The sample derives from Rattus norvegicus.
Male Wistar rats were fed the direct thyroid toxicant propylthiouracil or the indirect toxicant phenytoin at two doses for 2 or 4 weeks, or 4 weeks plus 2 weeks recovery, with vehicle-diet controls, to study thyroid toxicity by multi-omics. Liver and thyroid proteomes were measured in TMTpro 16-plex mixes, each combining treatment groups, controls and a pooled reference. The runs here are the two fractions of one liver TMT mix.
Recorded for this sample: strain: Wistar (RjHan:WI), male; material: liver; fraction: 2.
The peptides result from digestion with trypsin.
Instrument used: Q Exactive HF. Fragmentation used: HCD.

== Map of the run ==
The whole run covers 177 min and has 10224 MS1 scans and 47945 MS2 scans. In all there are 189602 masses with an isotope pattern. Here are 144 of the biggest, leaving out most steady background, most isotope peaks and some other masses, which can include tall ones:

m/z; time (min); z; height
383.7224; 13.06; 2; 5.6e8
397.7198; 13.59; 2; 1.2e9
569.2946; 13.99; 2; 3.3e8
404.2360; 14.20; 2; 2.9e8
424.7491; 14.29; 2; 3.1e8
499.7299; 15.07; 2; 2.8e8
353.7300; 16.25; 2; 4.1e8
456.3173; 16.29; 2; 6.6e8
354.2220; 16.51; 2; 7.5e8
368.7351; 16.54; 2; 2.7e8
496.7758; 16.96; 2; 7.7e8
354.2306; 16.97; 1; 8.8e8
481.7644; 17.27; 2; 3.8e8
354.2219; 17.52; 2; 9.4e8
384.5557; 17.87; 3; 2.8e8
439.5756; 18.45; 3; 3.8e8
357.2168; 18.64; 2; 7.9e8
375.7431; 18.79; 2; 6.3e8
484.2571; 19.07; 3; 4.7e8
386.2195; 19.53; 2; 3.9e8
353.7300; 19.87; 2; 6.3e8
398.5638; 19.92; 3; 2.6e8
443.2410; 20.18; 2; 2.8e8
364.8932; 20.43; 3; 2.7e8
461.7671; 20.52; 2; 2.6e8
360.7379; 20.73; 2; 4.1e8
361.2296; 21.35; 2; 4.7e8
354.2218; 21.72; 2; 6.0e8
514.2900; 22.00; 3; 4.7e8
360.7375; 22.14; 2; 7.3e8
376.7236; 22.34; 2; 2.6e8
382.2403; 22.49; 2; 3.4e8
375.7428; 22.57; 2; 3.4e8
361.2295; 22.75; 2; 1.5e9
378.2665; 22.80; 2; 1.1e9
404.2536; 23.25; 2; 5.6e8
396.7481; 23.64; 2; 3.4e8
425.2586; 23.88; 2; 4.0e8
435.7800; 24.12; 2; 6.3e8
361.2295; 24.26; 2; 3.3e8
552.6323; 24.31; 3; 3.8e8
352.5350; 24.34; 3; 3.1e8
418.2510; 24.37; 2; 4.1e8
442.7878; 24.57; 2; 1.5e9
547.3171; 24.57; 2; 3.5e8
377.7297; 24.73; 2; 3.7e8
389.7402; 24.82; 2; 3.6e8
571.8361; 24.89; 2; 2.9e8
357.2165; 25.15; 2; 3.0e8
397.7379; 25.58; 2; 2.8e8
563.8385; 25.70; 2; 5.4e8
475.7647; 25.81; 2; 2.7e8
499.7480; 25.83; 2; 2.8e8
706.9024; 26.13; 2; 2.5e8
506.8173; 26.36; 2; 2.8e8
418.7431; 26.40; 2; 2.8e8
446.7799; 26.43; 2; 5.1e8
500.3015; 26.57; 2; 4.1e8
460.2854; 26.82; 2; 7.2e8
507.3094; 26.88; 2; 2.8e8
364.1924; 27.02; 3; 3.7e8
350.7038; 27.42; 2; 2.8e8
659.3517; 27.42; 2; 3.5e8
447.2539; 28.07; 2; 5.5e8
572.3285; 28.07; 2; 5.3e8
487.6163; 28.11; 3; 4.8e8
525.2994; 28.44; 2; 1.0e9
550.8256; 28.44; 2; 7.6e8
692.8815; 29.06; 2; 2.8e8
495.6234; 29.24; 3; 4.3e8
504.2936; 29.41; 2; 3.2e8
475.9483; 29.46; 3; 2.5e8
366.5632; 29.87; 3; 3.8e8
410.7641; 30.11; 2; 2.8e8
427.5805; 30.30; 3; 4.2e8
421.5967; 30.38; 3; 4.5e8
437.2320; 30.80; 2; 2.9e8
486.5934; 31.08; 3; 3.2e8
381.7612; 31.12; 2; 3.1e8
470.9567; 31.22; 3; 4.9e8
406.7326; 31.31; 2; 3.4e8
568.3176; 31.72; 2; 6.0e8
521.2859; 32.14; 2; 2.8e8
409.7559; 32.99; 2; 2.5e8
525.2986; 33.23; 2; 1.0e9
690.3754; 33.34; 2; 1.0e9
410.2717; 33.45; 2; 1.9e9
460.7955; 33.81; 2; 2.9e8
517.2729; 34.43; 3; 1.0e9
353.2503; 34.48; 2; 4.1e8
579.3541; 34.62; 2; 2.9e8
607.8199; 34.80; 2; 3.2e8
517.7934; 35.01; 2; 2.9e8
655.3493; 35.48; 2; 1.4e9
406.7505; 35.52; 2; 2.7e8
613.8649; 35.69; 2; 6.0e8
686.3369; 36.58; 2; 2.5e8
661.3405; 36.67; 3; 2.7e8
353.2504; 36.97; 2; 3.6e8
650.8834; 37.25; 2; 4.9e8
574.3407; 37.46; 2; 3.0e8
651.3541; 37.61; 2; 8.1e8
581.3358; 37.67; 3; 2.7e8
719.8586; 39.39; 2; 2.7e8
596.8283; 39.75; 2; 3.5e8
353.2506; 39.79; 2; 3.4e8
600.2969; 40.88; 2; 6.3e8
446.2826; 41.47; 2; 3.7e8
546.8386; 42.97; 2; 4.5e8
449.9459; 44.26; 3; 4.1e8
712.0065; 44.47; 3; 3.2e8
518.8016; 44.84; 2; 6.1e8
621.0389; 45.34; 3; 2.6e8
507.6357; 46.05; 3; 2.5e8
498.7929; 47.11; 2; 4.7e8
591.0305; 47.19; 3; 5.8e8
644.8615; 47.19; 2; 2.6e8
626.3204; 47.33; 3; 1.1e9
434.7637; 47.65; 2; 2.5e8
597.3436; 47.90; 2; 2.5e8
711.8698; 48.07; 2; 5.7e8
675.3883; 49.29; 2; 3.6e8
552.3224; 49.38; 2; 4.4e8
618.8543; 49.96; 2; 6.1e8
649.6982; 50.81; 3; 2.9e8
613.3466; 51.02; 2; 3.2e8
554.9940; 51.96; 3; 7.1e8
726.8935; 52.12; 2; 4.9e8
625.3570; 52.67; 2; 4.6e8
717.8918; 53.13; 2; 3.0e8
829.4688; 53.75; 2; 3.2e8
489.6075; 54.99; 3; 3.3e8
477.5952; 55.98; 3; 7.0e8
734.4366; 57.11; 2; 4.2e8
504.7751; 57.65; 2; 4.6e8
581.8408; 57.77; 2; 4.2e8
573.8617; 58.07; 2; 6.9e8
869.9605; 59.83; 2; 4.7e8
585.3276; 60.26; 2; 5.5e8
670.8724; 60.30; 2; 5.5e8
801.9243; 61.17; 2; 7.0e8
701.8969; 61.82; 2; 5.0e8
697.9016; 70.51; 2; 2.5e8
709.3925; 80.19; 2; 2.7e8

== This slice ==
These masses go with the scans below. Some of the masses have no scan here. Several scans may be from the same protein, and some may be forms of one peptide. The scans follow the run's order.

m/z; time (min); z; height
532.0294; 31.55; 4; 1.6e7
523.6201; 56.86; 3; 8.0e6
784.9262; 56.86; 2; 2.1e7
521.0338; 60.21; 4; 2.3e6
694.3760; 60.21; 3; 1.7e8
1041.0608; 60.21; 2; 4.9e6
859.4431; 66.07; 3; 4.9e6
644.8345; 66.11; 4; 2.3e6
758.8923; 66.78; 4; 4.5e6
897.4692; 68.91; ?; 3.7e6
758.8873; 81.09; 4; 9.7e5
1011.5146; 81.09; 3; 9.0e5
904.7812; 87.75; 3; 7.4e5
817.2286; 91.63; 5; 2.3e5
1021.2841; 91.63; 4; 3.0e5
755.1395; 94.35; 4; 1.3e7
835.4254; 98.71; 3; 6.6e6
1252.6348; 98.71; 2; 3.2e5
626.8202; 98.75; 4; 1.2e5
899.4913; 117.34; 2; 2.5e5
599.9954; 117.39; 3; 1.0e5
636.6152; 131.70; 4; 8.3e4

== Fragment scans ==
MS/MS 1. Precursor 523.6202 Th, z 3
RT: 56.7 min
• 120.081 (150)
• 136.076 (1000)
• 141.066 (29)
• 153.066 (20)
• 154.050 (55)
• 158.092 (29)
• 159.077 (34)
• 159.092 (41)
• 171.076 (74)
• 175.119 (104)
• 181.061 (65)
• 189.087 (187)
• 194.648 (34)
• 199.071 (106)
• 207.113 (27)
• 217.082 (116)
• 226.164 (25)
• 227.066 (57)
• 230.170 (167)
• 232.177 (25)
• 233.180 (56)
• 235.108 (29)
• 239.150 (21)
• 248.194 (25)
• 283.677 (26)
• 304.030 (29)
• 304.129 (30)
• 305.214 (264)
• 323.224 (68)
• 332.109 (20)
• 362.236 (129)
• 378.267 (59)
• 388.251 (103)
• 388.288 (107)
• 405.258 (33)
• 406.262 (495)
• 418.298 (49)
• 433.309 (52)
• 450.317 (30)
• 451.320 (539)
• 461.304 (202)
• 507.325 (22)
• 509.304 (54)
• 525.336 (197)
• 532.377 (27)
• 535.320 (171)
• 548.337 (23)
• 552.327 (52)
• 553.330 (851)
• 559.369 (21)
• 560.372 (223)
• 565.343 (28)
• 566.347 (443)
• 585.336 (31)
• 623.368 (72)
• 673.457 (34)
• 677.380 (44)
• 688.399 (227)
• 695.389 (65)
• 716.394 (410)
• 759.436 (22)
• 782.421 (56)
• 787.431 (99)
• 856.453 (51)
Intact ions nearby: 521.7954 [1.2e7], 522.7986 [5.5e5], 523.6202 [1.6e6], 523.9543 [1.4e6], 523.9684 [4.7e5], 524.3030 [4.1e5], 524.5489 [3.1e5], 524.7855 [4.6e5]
Labelled peaks: y1 = 451.320; y1(2+) = 226.164; y2 = 566.347; y2(2+) = 283.677; y3 = 695.389; y4 = 782.421; b1 = 406.262; b2 = 553.330; b3 = 716.394; b4 = 787.431; y1-18 = 433.309; y2-18 = 548.337; y3-18 = 677.380; b2-18 = 535.320; b5-18 = 856.453; a1 = 378.267; a2 = 525.336; a3 = 688.399; a4 = 759.436; int. AS-18 = 141.066; int. AS = 159.077; int. SE-28 = 189.087; int. SE-18 = 199.071; int. YA-28 = 207.113; int. SE = 217.082; int. YA = 235.108; int. SED = 332.109; imm. F = 120.081; imm. Y = 136.076; whole tag = 305.214
Proposed peptide: [TMTpro]-TFYASEDK[TMTpro]
Confidence: 0.99
Protein: Betaine--homocysteine S-methyltransferase 1 (Bhmt, O09171)

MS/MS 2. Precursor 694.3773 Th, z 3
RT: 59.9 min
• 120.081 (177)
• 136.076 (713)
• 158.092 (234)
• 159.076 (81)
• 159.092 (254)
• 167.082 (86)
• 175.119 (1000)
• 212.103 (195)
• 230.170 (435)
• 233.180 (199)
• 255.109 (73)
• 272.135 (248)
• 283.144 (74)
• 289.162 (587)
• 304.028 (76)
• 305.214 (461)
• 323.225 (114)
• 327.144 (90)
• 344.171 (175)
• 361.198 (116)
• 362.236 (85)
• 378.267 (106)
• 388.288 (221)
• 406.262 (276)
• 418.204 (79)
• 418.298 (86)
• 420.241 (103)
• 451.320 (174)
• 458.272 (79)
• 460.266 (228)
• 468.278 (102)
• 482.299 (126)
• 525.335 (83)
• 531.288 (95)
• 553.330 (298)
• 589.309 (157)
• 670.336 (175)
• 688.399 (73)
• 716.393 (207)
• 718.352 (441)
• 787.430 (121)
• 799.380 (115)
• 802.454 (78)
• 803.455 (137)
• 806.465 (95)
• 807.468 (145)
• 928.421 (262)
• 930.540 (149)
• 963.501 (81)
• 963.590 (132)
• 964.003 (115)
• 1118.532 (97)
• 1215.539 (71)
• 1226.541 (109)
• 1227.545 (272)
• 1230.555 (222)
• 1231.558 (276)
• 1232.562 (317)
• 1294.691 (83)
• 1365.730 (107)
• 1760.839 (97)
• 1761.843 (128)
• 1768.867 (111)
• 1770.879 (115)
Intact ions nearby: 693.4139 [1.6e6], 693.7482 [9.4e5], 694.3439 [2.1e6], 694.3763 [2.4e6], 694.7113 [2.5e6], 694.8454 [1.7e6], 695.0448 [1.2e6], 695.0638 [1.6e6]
Against scan 1, the neutral mass is about 512.27 Da heavier. Recurring here: that scan's b1, b2, b3 and b4. Moved by the same mass, divided by the ion's charge: that scan's y1 to 963.590 (y5 here), y1(2+) to 482.299 (y5(2+) here), y4 to 1294.691 (y8 here).
Labelled peaks: y1 = 175.119; y2 = 289.162; y3 = 418.204; y4 = 531.288; y5 = 963.590; y5(2+) = 482.299; y8 = 1294.691; y9 = 1365.730; b1 = 406.262; b2 = 553.330; b3 = 716.393; b4 = 787.430; b7 = 1118.532; y1-17 = 158.092; y2-17 = 272.135; a1 = 378.267; a2 = 525.335; a3 = 688.399; int. AS = 159.076; imm. F = 120.081; imm. Y = 136.076; whole tag = 305.214
Proposed peptide: [TMTpro]-TFYASEDK[TMTpro]LENR
Confidence: 0.99
Protein: Betaine--homocysteine S-methyltransferase 1 (Bhmt, O09171)

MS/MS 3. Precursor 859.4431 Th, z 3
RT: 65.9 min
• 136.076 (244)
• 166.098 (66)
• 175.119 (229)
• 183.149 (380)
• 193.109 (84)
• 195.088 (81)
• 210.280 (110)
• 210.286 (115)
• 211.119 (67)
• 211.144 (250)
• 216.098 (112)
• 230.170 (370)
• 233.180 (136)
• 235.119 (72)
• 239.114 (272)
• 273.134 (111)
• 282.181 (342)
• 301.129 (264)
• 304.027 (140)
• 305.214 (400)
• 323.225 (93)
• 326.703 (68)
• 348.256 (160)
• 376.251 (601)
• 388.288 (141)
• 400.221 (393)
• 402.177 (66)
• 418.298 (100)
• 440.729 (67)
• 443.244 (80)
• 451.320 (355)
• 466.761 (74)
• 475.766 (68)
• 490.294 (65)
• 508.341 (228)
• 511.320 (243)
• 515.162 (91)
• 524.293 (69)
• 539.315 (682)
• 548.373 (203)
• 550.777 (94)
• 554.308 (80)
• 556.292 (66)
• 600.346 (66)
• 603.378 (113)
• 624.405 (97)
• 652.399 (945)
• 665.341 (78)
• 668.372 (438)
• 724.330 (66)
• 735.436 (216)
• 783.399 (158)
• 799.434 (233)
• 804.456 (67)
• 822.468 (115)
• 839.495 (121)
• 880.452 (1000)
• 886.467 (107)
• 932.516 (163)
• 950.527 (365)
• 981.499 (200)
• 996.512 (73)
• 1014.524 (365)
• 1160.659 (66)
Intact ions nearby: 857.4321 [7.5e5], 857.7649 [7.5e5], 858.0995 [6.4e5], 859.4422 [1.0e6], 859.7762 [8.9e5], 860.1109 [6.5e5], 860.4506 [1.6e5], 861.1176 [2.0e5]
Labelled peaks: y1 = 451.320; y2 = 508.341; y3 = 668.372; y4 = 783.399; y5 = 880.452; y5(2+) = 440.729; y6 = 981.499; b1 = 376.251; b2 = 539.315; b3 = 652.399; b4 = 799.434; b5 = 886.467; b6 = 1014.524; y7-18(2+) = 550.777; b4-64 = 735.436; b5-64 = 822.468; b6-64 = 950.527; b6-18 = 996.512; b8-64 = 1160.659; a1 = 348.256; a2 = 511.320; a3 = 624.405; int. PL-28 = 183.149; int. HT-28 = 211.119; int. PL = 211.144; int. SQ = 216.098; int. HT = 239.114; int. YH-28 = 273.134; int. PLA = 282.181; int. YH = 301.129; int. YHT = 402.177; imm. Y = 136.076; whole tag = 305.214
Proposed peptide: [TMTpro]-AYLM[Oxidation]SQPLAYHTPDC[Carbamidomethyl]GK[TMTpro]
Confidence: 0.99
Protein: a variant or close relative of Betaine--homocysteine S-methyltransferase 1 (Bhmt, O09171)

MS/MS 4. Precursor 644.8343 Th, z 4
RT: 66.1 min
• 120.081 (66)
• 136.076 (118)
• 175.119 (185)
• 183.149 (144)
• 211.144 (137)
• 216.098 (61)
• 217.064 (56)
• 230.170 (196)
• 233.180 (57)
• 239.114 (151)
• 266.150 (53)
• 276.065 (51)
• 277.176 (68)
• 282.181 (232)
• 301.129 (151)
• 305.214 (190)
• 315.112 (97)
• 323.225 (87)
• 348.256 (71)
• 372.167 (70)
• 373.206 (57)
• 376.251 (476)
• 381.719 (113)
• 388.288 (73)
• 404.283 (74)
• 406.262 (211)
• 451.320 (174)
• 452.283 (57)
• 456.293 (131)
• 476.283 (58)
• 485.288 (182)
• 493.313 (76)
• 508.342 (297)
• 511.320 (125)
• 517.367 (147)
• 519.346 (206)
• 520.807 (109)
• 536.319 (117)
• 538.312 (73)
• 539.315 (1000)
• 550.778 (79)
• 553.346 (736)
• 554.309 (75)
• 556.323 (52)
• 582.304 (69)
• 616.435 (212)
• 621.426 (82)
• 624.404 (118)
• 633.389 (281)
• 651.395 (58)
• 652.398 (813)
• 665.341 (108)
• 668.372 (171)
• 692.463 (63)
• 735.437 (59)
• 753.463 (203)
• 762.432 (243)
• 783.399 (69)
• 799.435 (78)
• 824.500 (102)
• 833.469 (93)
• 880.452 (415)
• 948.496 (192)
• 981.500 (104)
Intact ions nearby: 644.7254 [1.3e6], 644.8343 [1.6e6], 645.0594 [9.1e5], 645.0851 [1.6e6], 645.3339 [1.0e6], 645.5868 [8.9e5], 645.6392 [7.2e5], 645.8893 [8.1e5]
The same neutral mass as scan 3, in a different charge state and at about the same time. Shared peaks include scan 3's b3, b4, y1, y2, y3, y4, y5 and y6.
Labelled peaks: y1 = 451.320; y2 = 508.342; y3 = 668.372; y4 = 783.399; y5 = 880.452; y6 = 981.500; b1 = 376.251; b2 = 539.315; b3 = 652.398; b4 = 799.435; y7-18(2+) = 550.778; b4-64 = 735.437; a1 = 348.256; a2 = 511.320; a3 = 624.404; int. PLA = 282.181; int. AYH = 372.167; int. PLAYH = 582.304; imm. Y = 136.076; whole tag = 305.214
Proposed peptide: [TMTpro]-AYLM[Oxidation]SQPLAYHTPDC[Carbamidomethyl]GK[TMTpro]
Confidence: 0.99
Protein: a variant or close relative of Betaine--homocysteine S-methyltransferase 1 (Bhmt, O09171)

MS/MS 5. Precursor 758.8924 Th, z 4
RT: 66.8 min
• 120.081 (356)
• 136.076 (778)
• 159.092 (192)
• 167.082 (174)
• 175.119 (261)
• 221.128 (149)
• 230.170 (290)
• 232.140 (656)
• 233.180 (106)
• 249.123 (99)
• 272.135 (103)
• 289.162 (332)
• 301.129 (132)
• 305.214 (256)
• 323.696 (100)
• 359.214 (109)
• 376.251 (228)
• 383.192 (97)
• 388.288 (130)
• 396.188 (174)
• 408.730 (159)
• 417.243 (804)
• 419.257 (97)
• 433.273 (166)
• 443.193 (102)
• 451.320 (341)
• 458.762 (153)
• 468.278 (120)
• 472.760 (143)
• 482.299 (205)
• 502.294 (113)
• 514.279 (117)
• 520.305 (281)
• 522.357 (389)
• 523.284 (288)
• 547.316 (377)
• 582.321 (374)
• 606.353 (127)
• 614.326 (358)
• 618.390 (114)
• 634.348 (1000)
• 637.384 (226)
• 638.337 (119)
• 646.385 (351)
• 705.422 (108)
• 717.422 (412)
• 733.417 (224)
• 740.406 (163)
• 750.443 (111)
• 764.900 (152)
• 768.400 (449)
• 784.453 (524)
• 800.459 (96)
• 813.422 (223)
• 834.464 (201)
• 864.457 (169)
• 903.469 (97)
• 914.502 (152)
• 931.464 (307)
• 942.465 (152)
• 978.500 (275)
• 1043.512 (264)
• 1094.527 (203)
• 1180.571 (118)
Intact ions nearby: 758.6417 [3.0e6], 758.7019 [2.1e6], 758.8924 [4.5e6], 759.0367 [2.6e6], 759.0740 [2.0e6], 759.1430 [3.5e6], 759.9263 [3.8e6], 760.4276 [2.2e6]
Compared with scan 2, the neutral mass is about 951.43 Da heavier. Shared peaks include scan 2's y1, y2 and y5(2+).
Labelled peaks: y1 = 175.119; y2 = 289.162; y5(2+) = 482.299; y10(2+) = 764.900; b1 = 376.251; b2 = 433.273; b3 = 520.305; b4 = 634.348; b5 = 733.417; y2-17 = 272.135; b3-18 = 502.294; a4 = 606.353; a5 = 705.422; imm. F = 120.081; imm. Y = 136.076; whole tag = 305.214
Proposed peptide: [TMTpro]-AGSNVM[Oxidation]QTFTFYASEDK[TMTpro]LENR
Confidence: 0.90
Protein: Betaine--homocysteine S-methyltransferase 1 (Bhmt, O09171)

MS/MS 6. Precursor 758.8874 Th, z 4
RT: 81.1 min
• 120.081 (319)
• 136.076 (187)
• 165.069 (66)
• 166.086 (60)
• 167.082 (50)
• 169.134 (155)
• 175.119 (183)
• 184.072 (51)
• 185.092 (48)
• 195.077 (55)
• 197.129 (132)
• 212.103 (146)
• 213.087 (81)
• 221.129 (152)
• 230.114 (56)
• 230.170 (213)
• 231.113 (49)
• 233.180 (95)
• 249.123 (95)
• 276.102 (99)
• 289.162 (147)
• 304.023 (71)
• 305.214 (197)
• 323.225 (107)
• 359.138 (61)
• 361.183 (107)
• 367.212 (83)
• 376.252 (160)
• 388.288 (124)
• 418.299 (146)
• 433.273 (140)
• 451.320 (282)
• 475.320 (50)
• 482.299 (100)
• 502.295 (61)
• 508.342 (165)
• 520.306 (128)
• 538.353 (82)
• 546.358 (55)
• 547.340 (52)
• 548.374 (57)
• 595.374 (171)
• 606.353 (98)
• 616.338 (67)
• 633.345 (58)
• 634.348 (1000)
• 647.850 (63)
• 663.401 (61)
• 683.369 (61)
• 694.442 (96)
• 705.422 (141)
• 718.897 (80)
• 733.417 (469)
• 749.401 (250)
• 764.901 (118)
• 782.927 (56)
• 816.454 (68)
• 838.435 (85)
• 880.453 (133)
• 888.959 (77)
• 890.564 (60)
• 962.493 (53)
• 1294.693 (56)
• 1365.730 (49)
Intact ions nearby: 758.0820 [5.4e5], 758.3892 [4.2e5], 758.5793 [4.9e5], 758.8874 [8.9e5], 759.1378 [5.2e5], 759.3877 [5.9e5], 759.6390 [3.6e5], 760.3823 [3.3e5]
The same precursor as scan 5, but 14 min later. Shared peaks include that scan's b2, b3, b4, b5, y1, y2, y5(2+) and y10(2+).
Labelled peaks: y1 = 175.119; y2 = 289.162; y5(2+) = 482.299; y8 = 1294.693; y8(2+) = 647.850; y9 = 1365.730; y9(2+) = 683.369; y10(2+) = 764.901; y11(2+) = 838.435; y12(2+) = 888.959; y13(2+) = 962.493; b1 = 376.252; b2 = 433.273; b3 = 520.306; b4 = 634.348; b5 = 733.417; b6 = 880.453; b3-18 = 502.295; b4-18 = 616.338; b6-64 = 816.454; a4 = 606.353; a5 = 705.422; int. QT-18 = 212.103; int. TF-28 = 221.129; int. QT = 230.114; int. TF-18 = 231.113; int. TF = 249.123; int. M[Oxidation]Q = 276.102; imm. F = 120.081; imm. Y = 136.076; whole tag = 305.214
Proposed peptide: [TMTpro]-AGSNVM[Oxidation]QTFTFYASEDK[TMTpro]LENR
Confidence: 0.99
Protein: Betaine--homocysteine S-methyltransferase 1 (Bhmt, O09171)

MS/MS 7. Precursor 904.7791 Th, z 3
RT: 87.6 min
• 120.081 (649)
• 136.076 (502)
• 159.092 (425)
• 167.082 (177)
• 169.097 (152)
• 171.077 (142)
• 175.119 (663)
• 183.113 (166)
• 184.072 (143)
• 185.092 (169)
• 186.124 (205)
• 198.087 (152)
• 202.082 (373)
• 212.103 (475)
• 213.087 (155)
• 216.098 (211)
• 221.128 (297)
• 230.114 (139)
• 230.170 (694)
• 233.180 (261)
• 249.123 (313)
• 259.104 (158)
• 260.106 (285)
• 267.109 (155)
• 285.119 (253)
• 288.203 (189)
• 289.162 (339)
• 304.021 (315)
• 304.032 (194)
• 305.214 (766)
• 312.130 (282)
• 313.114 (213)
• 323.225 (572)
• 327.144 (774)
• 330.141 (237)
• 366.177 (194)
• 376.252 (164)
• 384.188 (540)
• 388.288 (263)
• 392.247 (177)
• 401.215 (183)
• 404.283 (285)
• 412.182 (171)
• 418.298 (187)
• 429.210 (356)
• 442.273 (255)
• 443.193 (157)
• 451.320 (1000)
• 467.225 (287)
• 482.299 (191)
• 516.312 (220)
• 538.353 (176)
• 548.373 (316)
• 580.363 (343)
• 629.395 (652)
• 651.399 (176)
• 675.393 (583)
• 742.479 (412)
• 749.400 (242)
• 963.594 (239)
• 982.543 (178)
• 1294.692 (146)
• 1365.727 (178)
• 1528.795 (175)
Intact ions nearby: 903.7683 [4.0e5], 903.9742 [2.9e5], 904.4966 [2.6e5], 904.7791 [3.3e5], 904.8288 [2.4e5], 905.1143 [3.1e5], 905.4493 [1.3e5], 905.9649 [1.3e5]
Compared with scan 6, this peptide measures about 320.21 Da lighter. Recurring here: scan 6's y1, y2, y5(2+), y8 and y9.
Labelled peaks: y1 = 175.119; y2 = 289.162; y5 = 963.594; y5(2+) = 482.299; y8 = 1294.692; y9 = 1365.727; y10 = 1528.795; b3 = 216.098; b4 = 330.141; b5 = 429.210; b3-18 = 198.087; b4-18 = 312.130; b4-17 = 313.114; b5-17 = 412.182; a5 = 401.215; int. GSN = 259.104; imm. F = 120.081; imm. Y = 136.076; whole tag = 305.214
Proposed peptide: AGSNVMQTFTFYASEDK[TMTpro]LENR
Confidence: 0.90
Protein: Betaine--homocysteine S-methyltransferase 1 (Bhmt, O09171)

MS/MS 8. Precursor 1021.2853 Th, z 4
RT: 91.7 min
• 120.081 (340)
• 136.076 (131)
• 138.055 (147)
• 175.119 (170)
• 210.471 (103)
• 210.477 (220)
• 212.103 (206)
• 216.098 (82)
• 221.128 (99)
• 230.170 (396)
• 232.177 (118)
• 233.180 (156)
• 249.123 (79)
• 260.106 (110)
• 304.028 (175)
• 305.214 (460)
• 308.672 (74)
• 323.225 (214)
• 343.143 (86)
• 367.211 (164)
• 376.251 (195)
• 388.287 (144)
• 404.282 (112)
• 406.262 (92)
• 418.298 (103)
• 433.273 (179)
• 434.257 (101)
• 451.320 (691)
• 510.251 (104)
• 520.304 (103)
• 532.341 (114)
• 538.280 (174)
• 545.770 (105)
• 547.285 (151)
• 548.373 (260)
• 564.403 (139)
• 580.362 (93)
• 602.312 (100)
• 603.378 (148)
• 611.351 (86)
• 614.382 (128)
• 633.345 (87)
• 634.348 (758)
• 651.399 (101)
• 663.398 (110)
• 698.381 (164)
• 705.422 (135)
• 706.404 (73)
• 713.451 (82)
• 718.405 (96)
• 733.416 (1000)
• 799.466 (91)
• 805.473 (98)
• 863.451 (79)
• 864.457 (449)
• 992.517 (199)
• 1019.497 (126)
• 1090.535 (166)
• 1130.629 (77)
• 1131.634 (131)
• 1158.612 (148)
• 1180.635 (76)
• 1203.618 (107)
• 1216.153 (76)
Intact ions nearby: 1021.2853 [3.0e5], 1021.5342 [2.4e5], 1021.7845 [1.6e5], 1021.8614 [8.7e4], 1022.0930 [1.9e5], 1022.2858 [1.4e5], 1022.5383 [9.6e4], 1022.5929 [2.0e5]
Compared with scan 5, the neutral mass is about 1049.57 Da heavier. The peaks in common include scan 5's b1, b2, b3, b4 and b5.
Labelled peaks: y1 = 451.320; y2 = 580.362; y3 = 651.399; y15(2+) = 1180.635; y16(2+) = 1216.153; b1 = 376.251; b2 = 433.273; b3 = 520.304; b4 = 634.348; b5 = 733.416; b6 = 864.457; b7 = 992.517; a5 = 705.422; imm. F = 120.081; imm. Y = 136.076; whole tag = 305.214
Proposed peptide: [TMTpro]-AGSNVMQTFTFYASEDK[TMTpro]LENRGNYVAEK[TMTpro]
Confidence: 0.90
Protein: Betaine--homocysteine S-methyltransferase 1 (Bhmt, O09171)

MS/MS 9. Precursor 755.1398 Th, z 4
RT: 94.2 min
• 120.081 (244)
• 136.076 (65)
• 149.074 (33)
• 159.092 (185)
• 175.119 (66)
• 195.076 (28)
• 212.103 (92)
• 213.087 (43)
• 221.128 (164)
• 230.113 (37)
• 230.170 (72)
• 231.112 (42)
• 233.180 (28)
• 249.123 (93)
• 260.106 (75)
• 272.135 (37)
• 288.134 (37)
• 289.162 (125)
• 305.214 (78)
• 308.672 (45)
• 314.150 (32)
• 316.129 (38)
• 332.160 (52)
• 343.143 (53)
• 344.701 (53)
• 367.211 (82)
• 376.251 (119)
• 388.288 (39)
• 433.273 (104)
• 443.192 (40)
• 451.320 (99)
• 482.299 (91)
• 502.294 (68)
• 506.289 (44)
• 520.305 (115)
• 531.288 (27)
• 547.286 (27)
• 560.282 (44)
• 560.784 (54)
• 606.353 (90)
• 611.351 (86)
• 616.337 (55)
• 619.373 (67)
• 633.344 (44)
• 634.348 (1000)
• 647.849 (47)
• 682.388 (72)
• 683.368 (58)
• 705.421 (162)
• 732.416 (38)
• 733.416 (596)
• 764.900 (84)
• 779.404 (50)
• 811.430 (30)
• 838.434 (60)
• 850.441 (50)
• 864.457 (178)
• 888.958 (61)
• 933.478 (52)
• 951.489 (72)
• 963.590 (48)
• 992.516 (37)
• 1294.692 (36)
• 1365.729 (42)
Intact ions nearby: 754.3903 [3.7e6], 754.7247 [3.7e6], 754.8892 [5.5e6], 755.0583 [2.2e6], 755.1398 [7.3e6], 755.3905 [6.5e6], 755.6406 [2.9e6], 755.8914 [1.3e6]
Labelled peaks: y1 = 175.119; y2 = 289.162; y4 = 531.288; y5 = 963.590; y5(2+) = 482.299; y8 = 1294.692; y8(2+) = 647.849; y9 = 1365.729; y9(2+) = 683.368; y10(2+) = 764.900; y11(2+) = 838.434; y12(2+) = 888.958; b1 = 376.251; b2 = 433.273; b3 = 520.305; b4 = 634.348; b5 = 733.416; b6 = 864.457; b7 = 992.516; y2-17 = 272.135; b3-18 = 502.294; b4-18 = 616.337; a4 = 606.353; a5 = 705.421; int. QT-18 = 212.103; int. TF-28 = 221.128; int. QT = 230.113; int. TF-18 = 231.112; int. TF = 249.123; int. MQ = 260.106; imm. F = 120.081; imm. Y = 136.076; whole tag = 305.214
Proposed peptide: [TMTpro]-AGSNVMQTFTFYASEDK[TMTpro]LENR at M+1
Confidence: 0.99
Protein: Betaine--homocysteine S-methyltransferase 1 (Bhmt, O09171)

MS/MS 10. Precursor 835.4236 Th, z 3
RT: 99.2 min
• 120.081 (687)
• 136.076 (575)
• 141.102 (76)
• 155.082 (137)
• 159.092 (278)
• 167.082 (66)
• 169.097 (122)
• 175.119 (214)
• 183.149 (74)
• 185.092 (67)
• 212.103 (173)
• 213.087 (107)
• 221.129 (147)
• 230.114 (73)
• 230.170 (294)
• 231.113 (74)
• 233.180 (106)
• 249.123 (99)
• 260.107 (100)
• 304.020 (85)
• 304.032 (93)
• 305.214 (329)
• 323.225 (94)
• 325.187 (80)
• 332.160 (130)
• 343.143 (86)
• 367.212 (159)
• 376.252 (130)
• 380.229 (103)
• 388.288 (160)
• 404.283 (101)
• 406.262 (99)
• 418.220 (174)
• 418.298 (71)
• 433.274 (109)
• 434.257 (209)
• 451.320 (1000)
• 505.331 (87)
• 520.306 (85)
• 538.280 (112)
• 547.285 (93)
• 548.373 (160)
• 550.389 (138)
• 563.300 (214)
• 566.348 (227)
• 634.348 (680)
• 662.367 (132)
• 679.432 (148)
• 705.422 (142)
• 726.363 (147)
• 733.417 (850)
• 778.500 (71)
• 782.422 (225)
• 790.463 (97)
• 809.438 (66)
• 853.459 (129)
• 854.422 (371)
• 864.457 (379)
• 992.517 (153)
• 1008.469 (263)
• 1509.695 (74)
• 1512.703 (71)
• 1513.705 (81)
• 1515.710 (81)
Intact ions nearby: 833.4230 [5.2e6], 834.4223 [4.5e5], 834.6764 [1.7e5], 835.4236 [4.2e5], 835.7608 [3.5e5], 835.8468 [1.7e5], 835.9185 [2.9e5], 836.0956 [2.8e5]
Against scan 1, the neutral mass is about 935.41 Da heavier. Recurring here: scan 1's y1, y2 and y4.
Labelled peaks: y1 = 451.320; y2 = 566.348; y4 = 782.422; y5 = 853.459; b1 = 376.252; b2 = 433.274; b3 = 520.306; b4 = 634.348; b5 = 733.417; b6 = 864.457; b7 = 992.517; a5 = 705.422; int. QT-18 = 212.103; int. TF-28 = 221.129; int. QT = 230.114; int. TF-18 = 231.113; int. TF = 249.123; int. MQ = 260.107; imm. F = 120.081; imm. Y = 136.076; whole tag = 305.214
Proposed peptide: [TMTpro]-AGSNVMQTFTFYASEDK[TMTpro]
Confidence: 0.99
Protein: Betaine--homocysteine S-methyltransferase 1 (Bhmt, O09171)

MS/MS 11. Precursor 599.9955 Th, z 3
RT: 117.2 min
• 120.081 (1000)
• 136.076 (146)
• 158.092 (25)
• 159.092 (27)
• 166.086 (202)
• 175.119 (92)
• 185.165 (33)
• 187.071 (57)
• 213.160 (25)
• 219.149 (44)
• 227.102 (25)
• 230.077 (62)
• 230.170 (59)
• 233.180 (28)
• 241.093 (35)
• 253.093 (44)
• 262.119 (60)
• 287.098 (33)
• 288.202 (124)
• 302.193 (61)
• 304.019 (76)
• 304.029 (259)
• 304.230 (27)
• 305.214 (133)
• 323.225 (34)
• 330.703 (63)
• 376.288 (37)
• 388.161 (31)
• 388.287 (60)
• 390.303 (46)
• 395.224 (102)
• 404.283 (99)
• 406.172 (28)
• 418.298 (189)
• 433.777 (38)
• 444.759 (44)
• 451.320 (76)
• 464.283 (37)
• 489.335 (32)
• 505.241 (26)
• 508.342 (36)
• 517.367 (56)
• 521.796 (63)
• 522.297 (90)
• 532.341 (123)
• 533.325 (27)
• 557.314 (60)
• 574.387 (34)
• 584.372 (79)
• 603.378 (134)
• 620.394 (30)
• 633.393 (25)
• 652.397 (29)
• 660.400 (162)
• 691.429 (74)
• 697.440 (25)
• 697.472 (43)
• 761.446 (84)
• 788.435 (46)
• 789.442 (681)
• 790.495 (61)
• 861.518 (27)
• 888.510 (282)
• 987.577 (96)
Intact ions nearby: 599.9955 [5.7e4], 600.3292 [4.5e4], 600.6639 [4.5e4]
Labelled peaks: y1 = 166.086; b1 = 418.298; b2 = 532.341; b3 = 603.378; b4 = 660.400; b5 = 789.442; b6 = 888.510; b7 = 987.577; a1 = 390.303; a5 = 761.446; int. VI-28 = 185.165; int. GE = 187.071; int. VI = 213.160; int. GDG = 230.077; int. GGF = 262.119; int. GDGG = 287.098; imm. F = 120.081; whole tag = 305.214
Proposed peptide: [TMTpro]-LNAGEVVIGDGGFVF
Confidence: 0.99
Protein: Betaine--homocysteine S-methyltransferase 1 (Bhmt, O09171)

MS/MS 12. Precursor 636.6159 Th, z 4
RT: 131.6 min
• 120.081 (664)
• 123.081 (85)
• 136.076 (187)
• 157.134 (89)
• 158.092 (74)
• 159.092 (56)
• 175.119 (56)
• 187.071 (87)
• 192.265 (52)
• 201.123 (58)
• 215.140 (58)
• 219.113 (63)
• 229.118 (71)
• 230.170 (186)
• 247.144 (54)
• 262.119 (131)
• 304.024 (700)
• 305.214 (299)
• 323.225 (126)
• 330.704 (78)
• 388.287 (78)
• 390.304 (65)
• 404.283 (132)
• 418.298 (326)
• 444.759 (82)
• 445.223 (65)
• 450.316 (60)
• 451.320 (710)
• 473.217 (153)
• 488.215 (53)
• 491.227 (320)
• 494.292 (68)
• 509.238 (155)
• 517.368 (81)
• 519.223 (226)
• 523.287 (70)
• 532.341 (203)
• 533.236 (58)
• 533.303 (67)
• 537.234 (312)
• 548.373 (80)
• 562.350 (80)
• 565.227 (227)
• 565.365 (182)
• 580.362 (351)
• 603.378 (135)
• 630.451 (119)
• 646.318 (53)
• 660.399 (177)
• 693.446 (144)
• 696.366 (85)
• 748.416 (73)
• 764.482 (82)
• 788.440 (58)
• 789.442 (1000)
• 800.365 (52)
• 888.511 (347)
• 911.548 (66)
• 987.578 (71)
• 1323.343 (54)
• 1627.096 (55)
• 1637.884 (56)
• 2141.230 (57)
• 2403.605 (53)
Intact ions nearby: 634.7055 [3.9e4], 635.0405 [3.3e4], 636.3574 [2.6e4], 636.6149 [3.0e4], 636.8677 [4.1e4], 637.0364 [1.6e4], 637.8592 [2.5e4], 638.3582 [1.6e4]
Against scan 11, the neutral mass is about 745.47 Da heavier. Shared peaks include scan 11's b1, b2, b3, b4, b5, b6 and b7. Moved by the same mass: scan 11's y1 to 911.548 (y5 here).
Labelled peaks: y1 = 451.320; y2 = 580.362; y3 = 693.446; y4 = 764.482; y5 = 911.548; b1 = 418.298; b2 = 532.341; b3 = 603.378; b4 = 660.399; b5 = 789.442; b6 = 888.511; b7 = 987.578; y2-18 = 562.350; a1 = 390.304; int. GE = 187.071; int. EV-28 = 201.123; int. FA = 219.113; int. EV = 229.118; int. FV = 247.144; int. GGF = 262.119; imm. F = 120.081; whole tag = 305.214
Proposed peptide: [TMTpro]-LNAGEVVIGDGGFVFALEK[TMTpro]
Confidence: 0.99
Protein: Betaine--homocysteine S-methyltransferase 1 (Bhmt, O09171)

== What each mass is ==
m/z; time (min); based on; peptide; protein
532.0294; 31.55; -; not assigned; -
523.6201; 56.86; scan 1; [TMTpro]-TFYASEDK[TMTpro]; Bhmt
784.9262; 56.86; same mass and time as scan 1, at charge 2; [TMTpro]-TFYASEDK[TMTpro]; Bhmt
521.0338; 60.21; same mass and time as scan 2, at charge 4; [TMTpro]-TFYASEDK[TMTpro]LENR; Bhmt
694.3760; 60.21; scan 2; [TMTpro]-TFYASEDK[TMTpro]LENR; Bhmt
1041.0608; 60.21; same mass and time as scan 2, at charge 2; [TMTpro]-TFYASEDK[TMTpro]LENR; Bhmt
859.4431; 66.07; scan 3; [TMTpro]-AYLM[Oxidation]SQPLAYHTPDC[Carbamidomethyl]GK[TMTpro]; a variant or close relative of Bhmt
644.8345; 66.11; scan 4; [TMTpro]-AYLM[Oxidation]SQPLAYHTPDC[Carbamidomethyl]GK[TMTpro]; a variant or close relative of Bhmt
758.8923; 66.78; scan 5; [TMTpro]-AGSNVM[Oxidation]QTFTFYASEDK[TMTpro]LENR; Bhmt
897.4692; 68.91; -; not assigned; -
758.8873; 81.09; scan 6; [TMTpro]-AGSNVM[Oxidation]QTFTFYASEDK[TMTpro]LENR; Bhmt
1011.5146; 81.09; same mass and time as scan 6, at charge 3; [TMTpro]-AGSNVM[Oxidation]QTFTFYASEDK[TMTpro]LENR; Bhmt
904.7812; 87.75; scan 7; AGSNVMQTFTFYASEDK[TMTpro]LENR; Bhmt
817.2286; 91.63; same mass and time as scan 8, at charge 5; [TMTpro]-AGSNVMQTFTFYASEDK[TMTpro]LENRGNYVAEK[TMTpro]; Bhmt
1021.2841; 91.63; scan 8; [TMTpro]-AGSNVMQTFTFYASEDK[TMTpro]LENRGNYVAEK[TMTpro]; Bhmt
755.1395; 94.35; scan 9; [TMTpro]-AGSNVMQTFTFYASEDK[TMTpro]LENR at M+1; Bhmt
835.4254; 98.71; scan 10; [TMTpro]-AGSNVMQTFTFYASEDK[TMTpro]; Bhmt
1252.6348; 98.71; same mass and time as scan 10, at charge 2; [TMTpro]-AGSNVMQTFTFYASEDK[TMTpro]; Bhmt
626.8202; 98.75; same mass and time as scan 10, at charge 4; [TMTpro]-AGSNVMQTFTFYASEDK[TMTpro]; Bhmt
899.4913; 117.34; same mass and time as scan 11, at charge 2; [TMTpro]-LNAGEVVIGDGGFVF; Bhmt
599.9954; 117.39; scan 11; [TMTpro]-LNAGEVVIGDGGFVF; Bhmt
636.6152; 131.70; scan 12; [TMTpro]-LNAGEVVIGDGGFVFALEK[TMTpro]; Bhmt

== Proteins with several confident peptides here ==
- Scans 1, 2, 3, 4, 5, 6, 7, 8, 9, 10, 11 and 12: 8 peptides of Betaine--homocysteine S-methyltransferase 1 (Bhmt, O09171) or of its close relatives.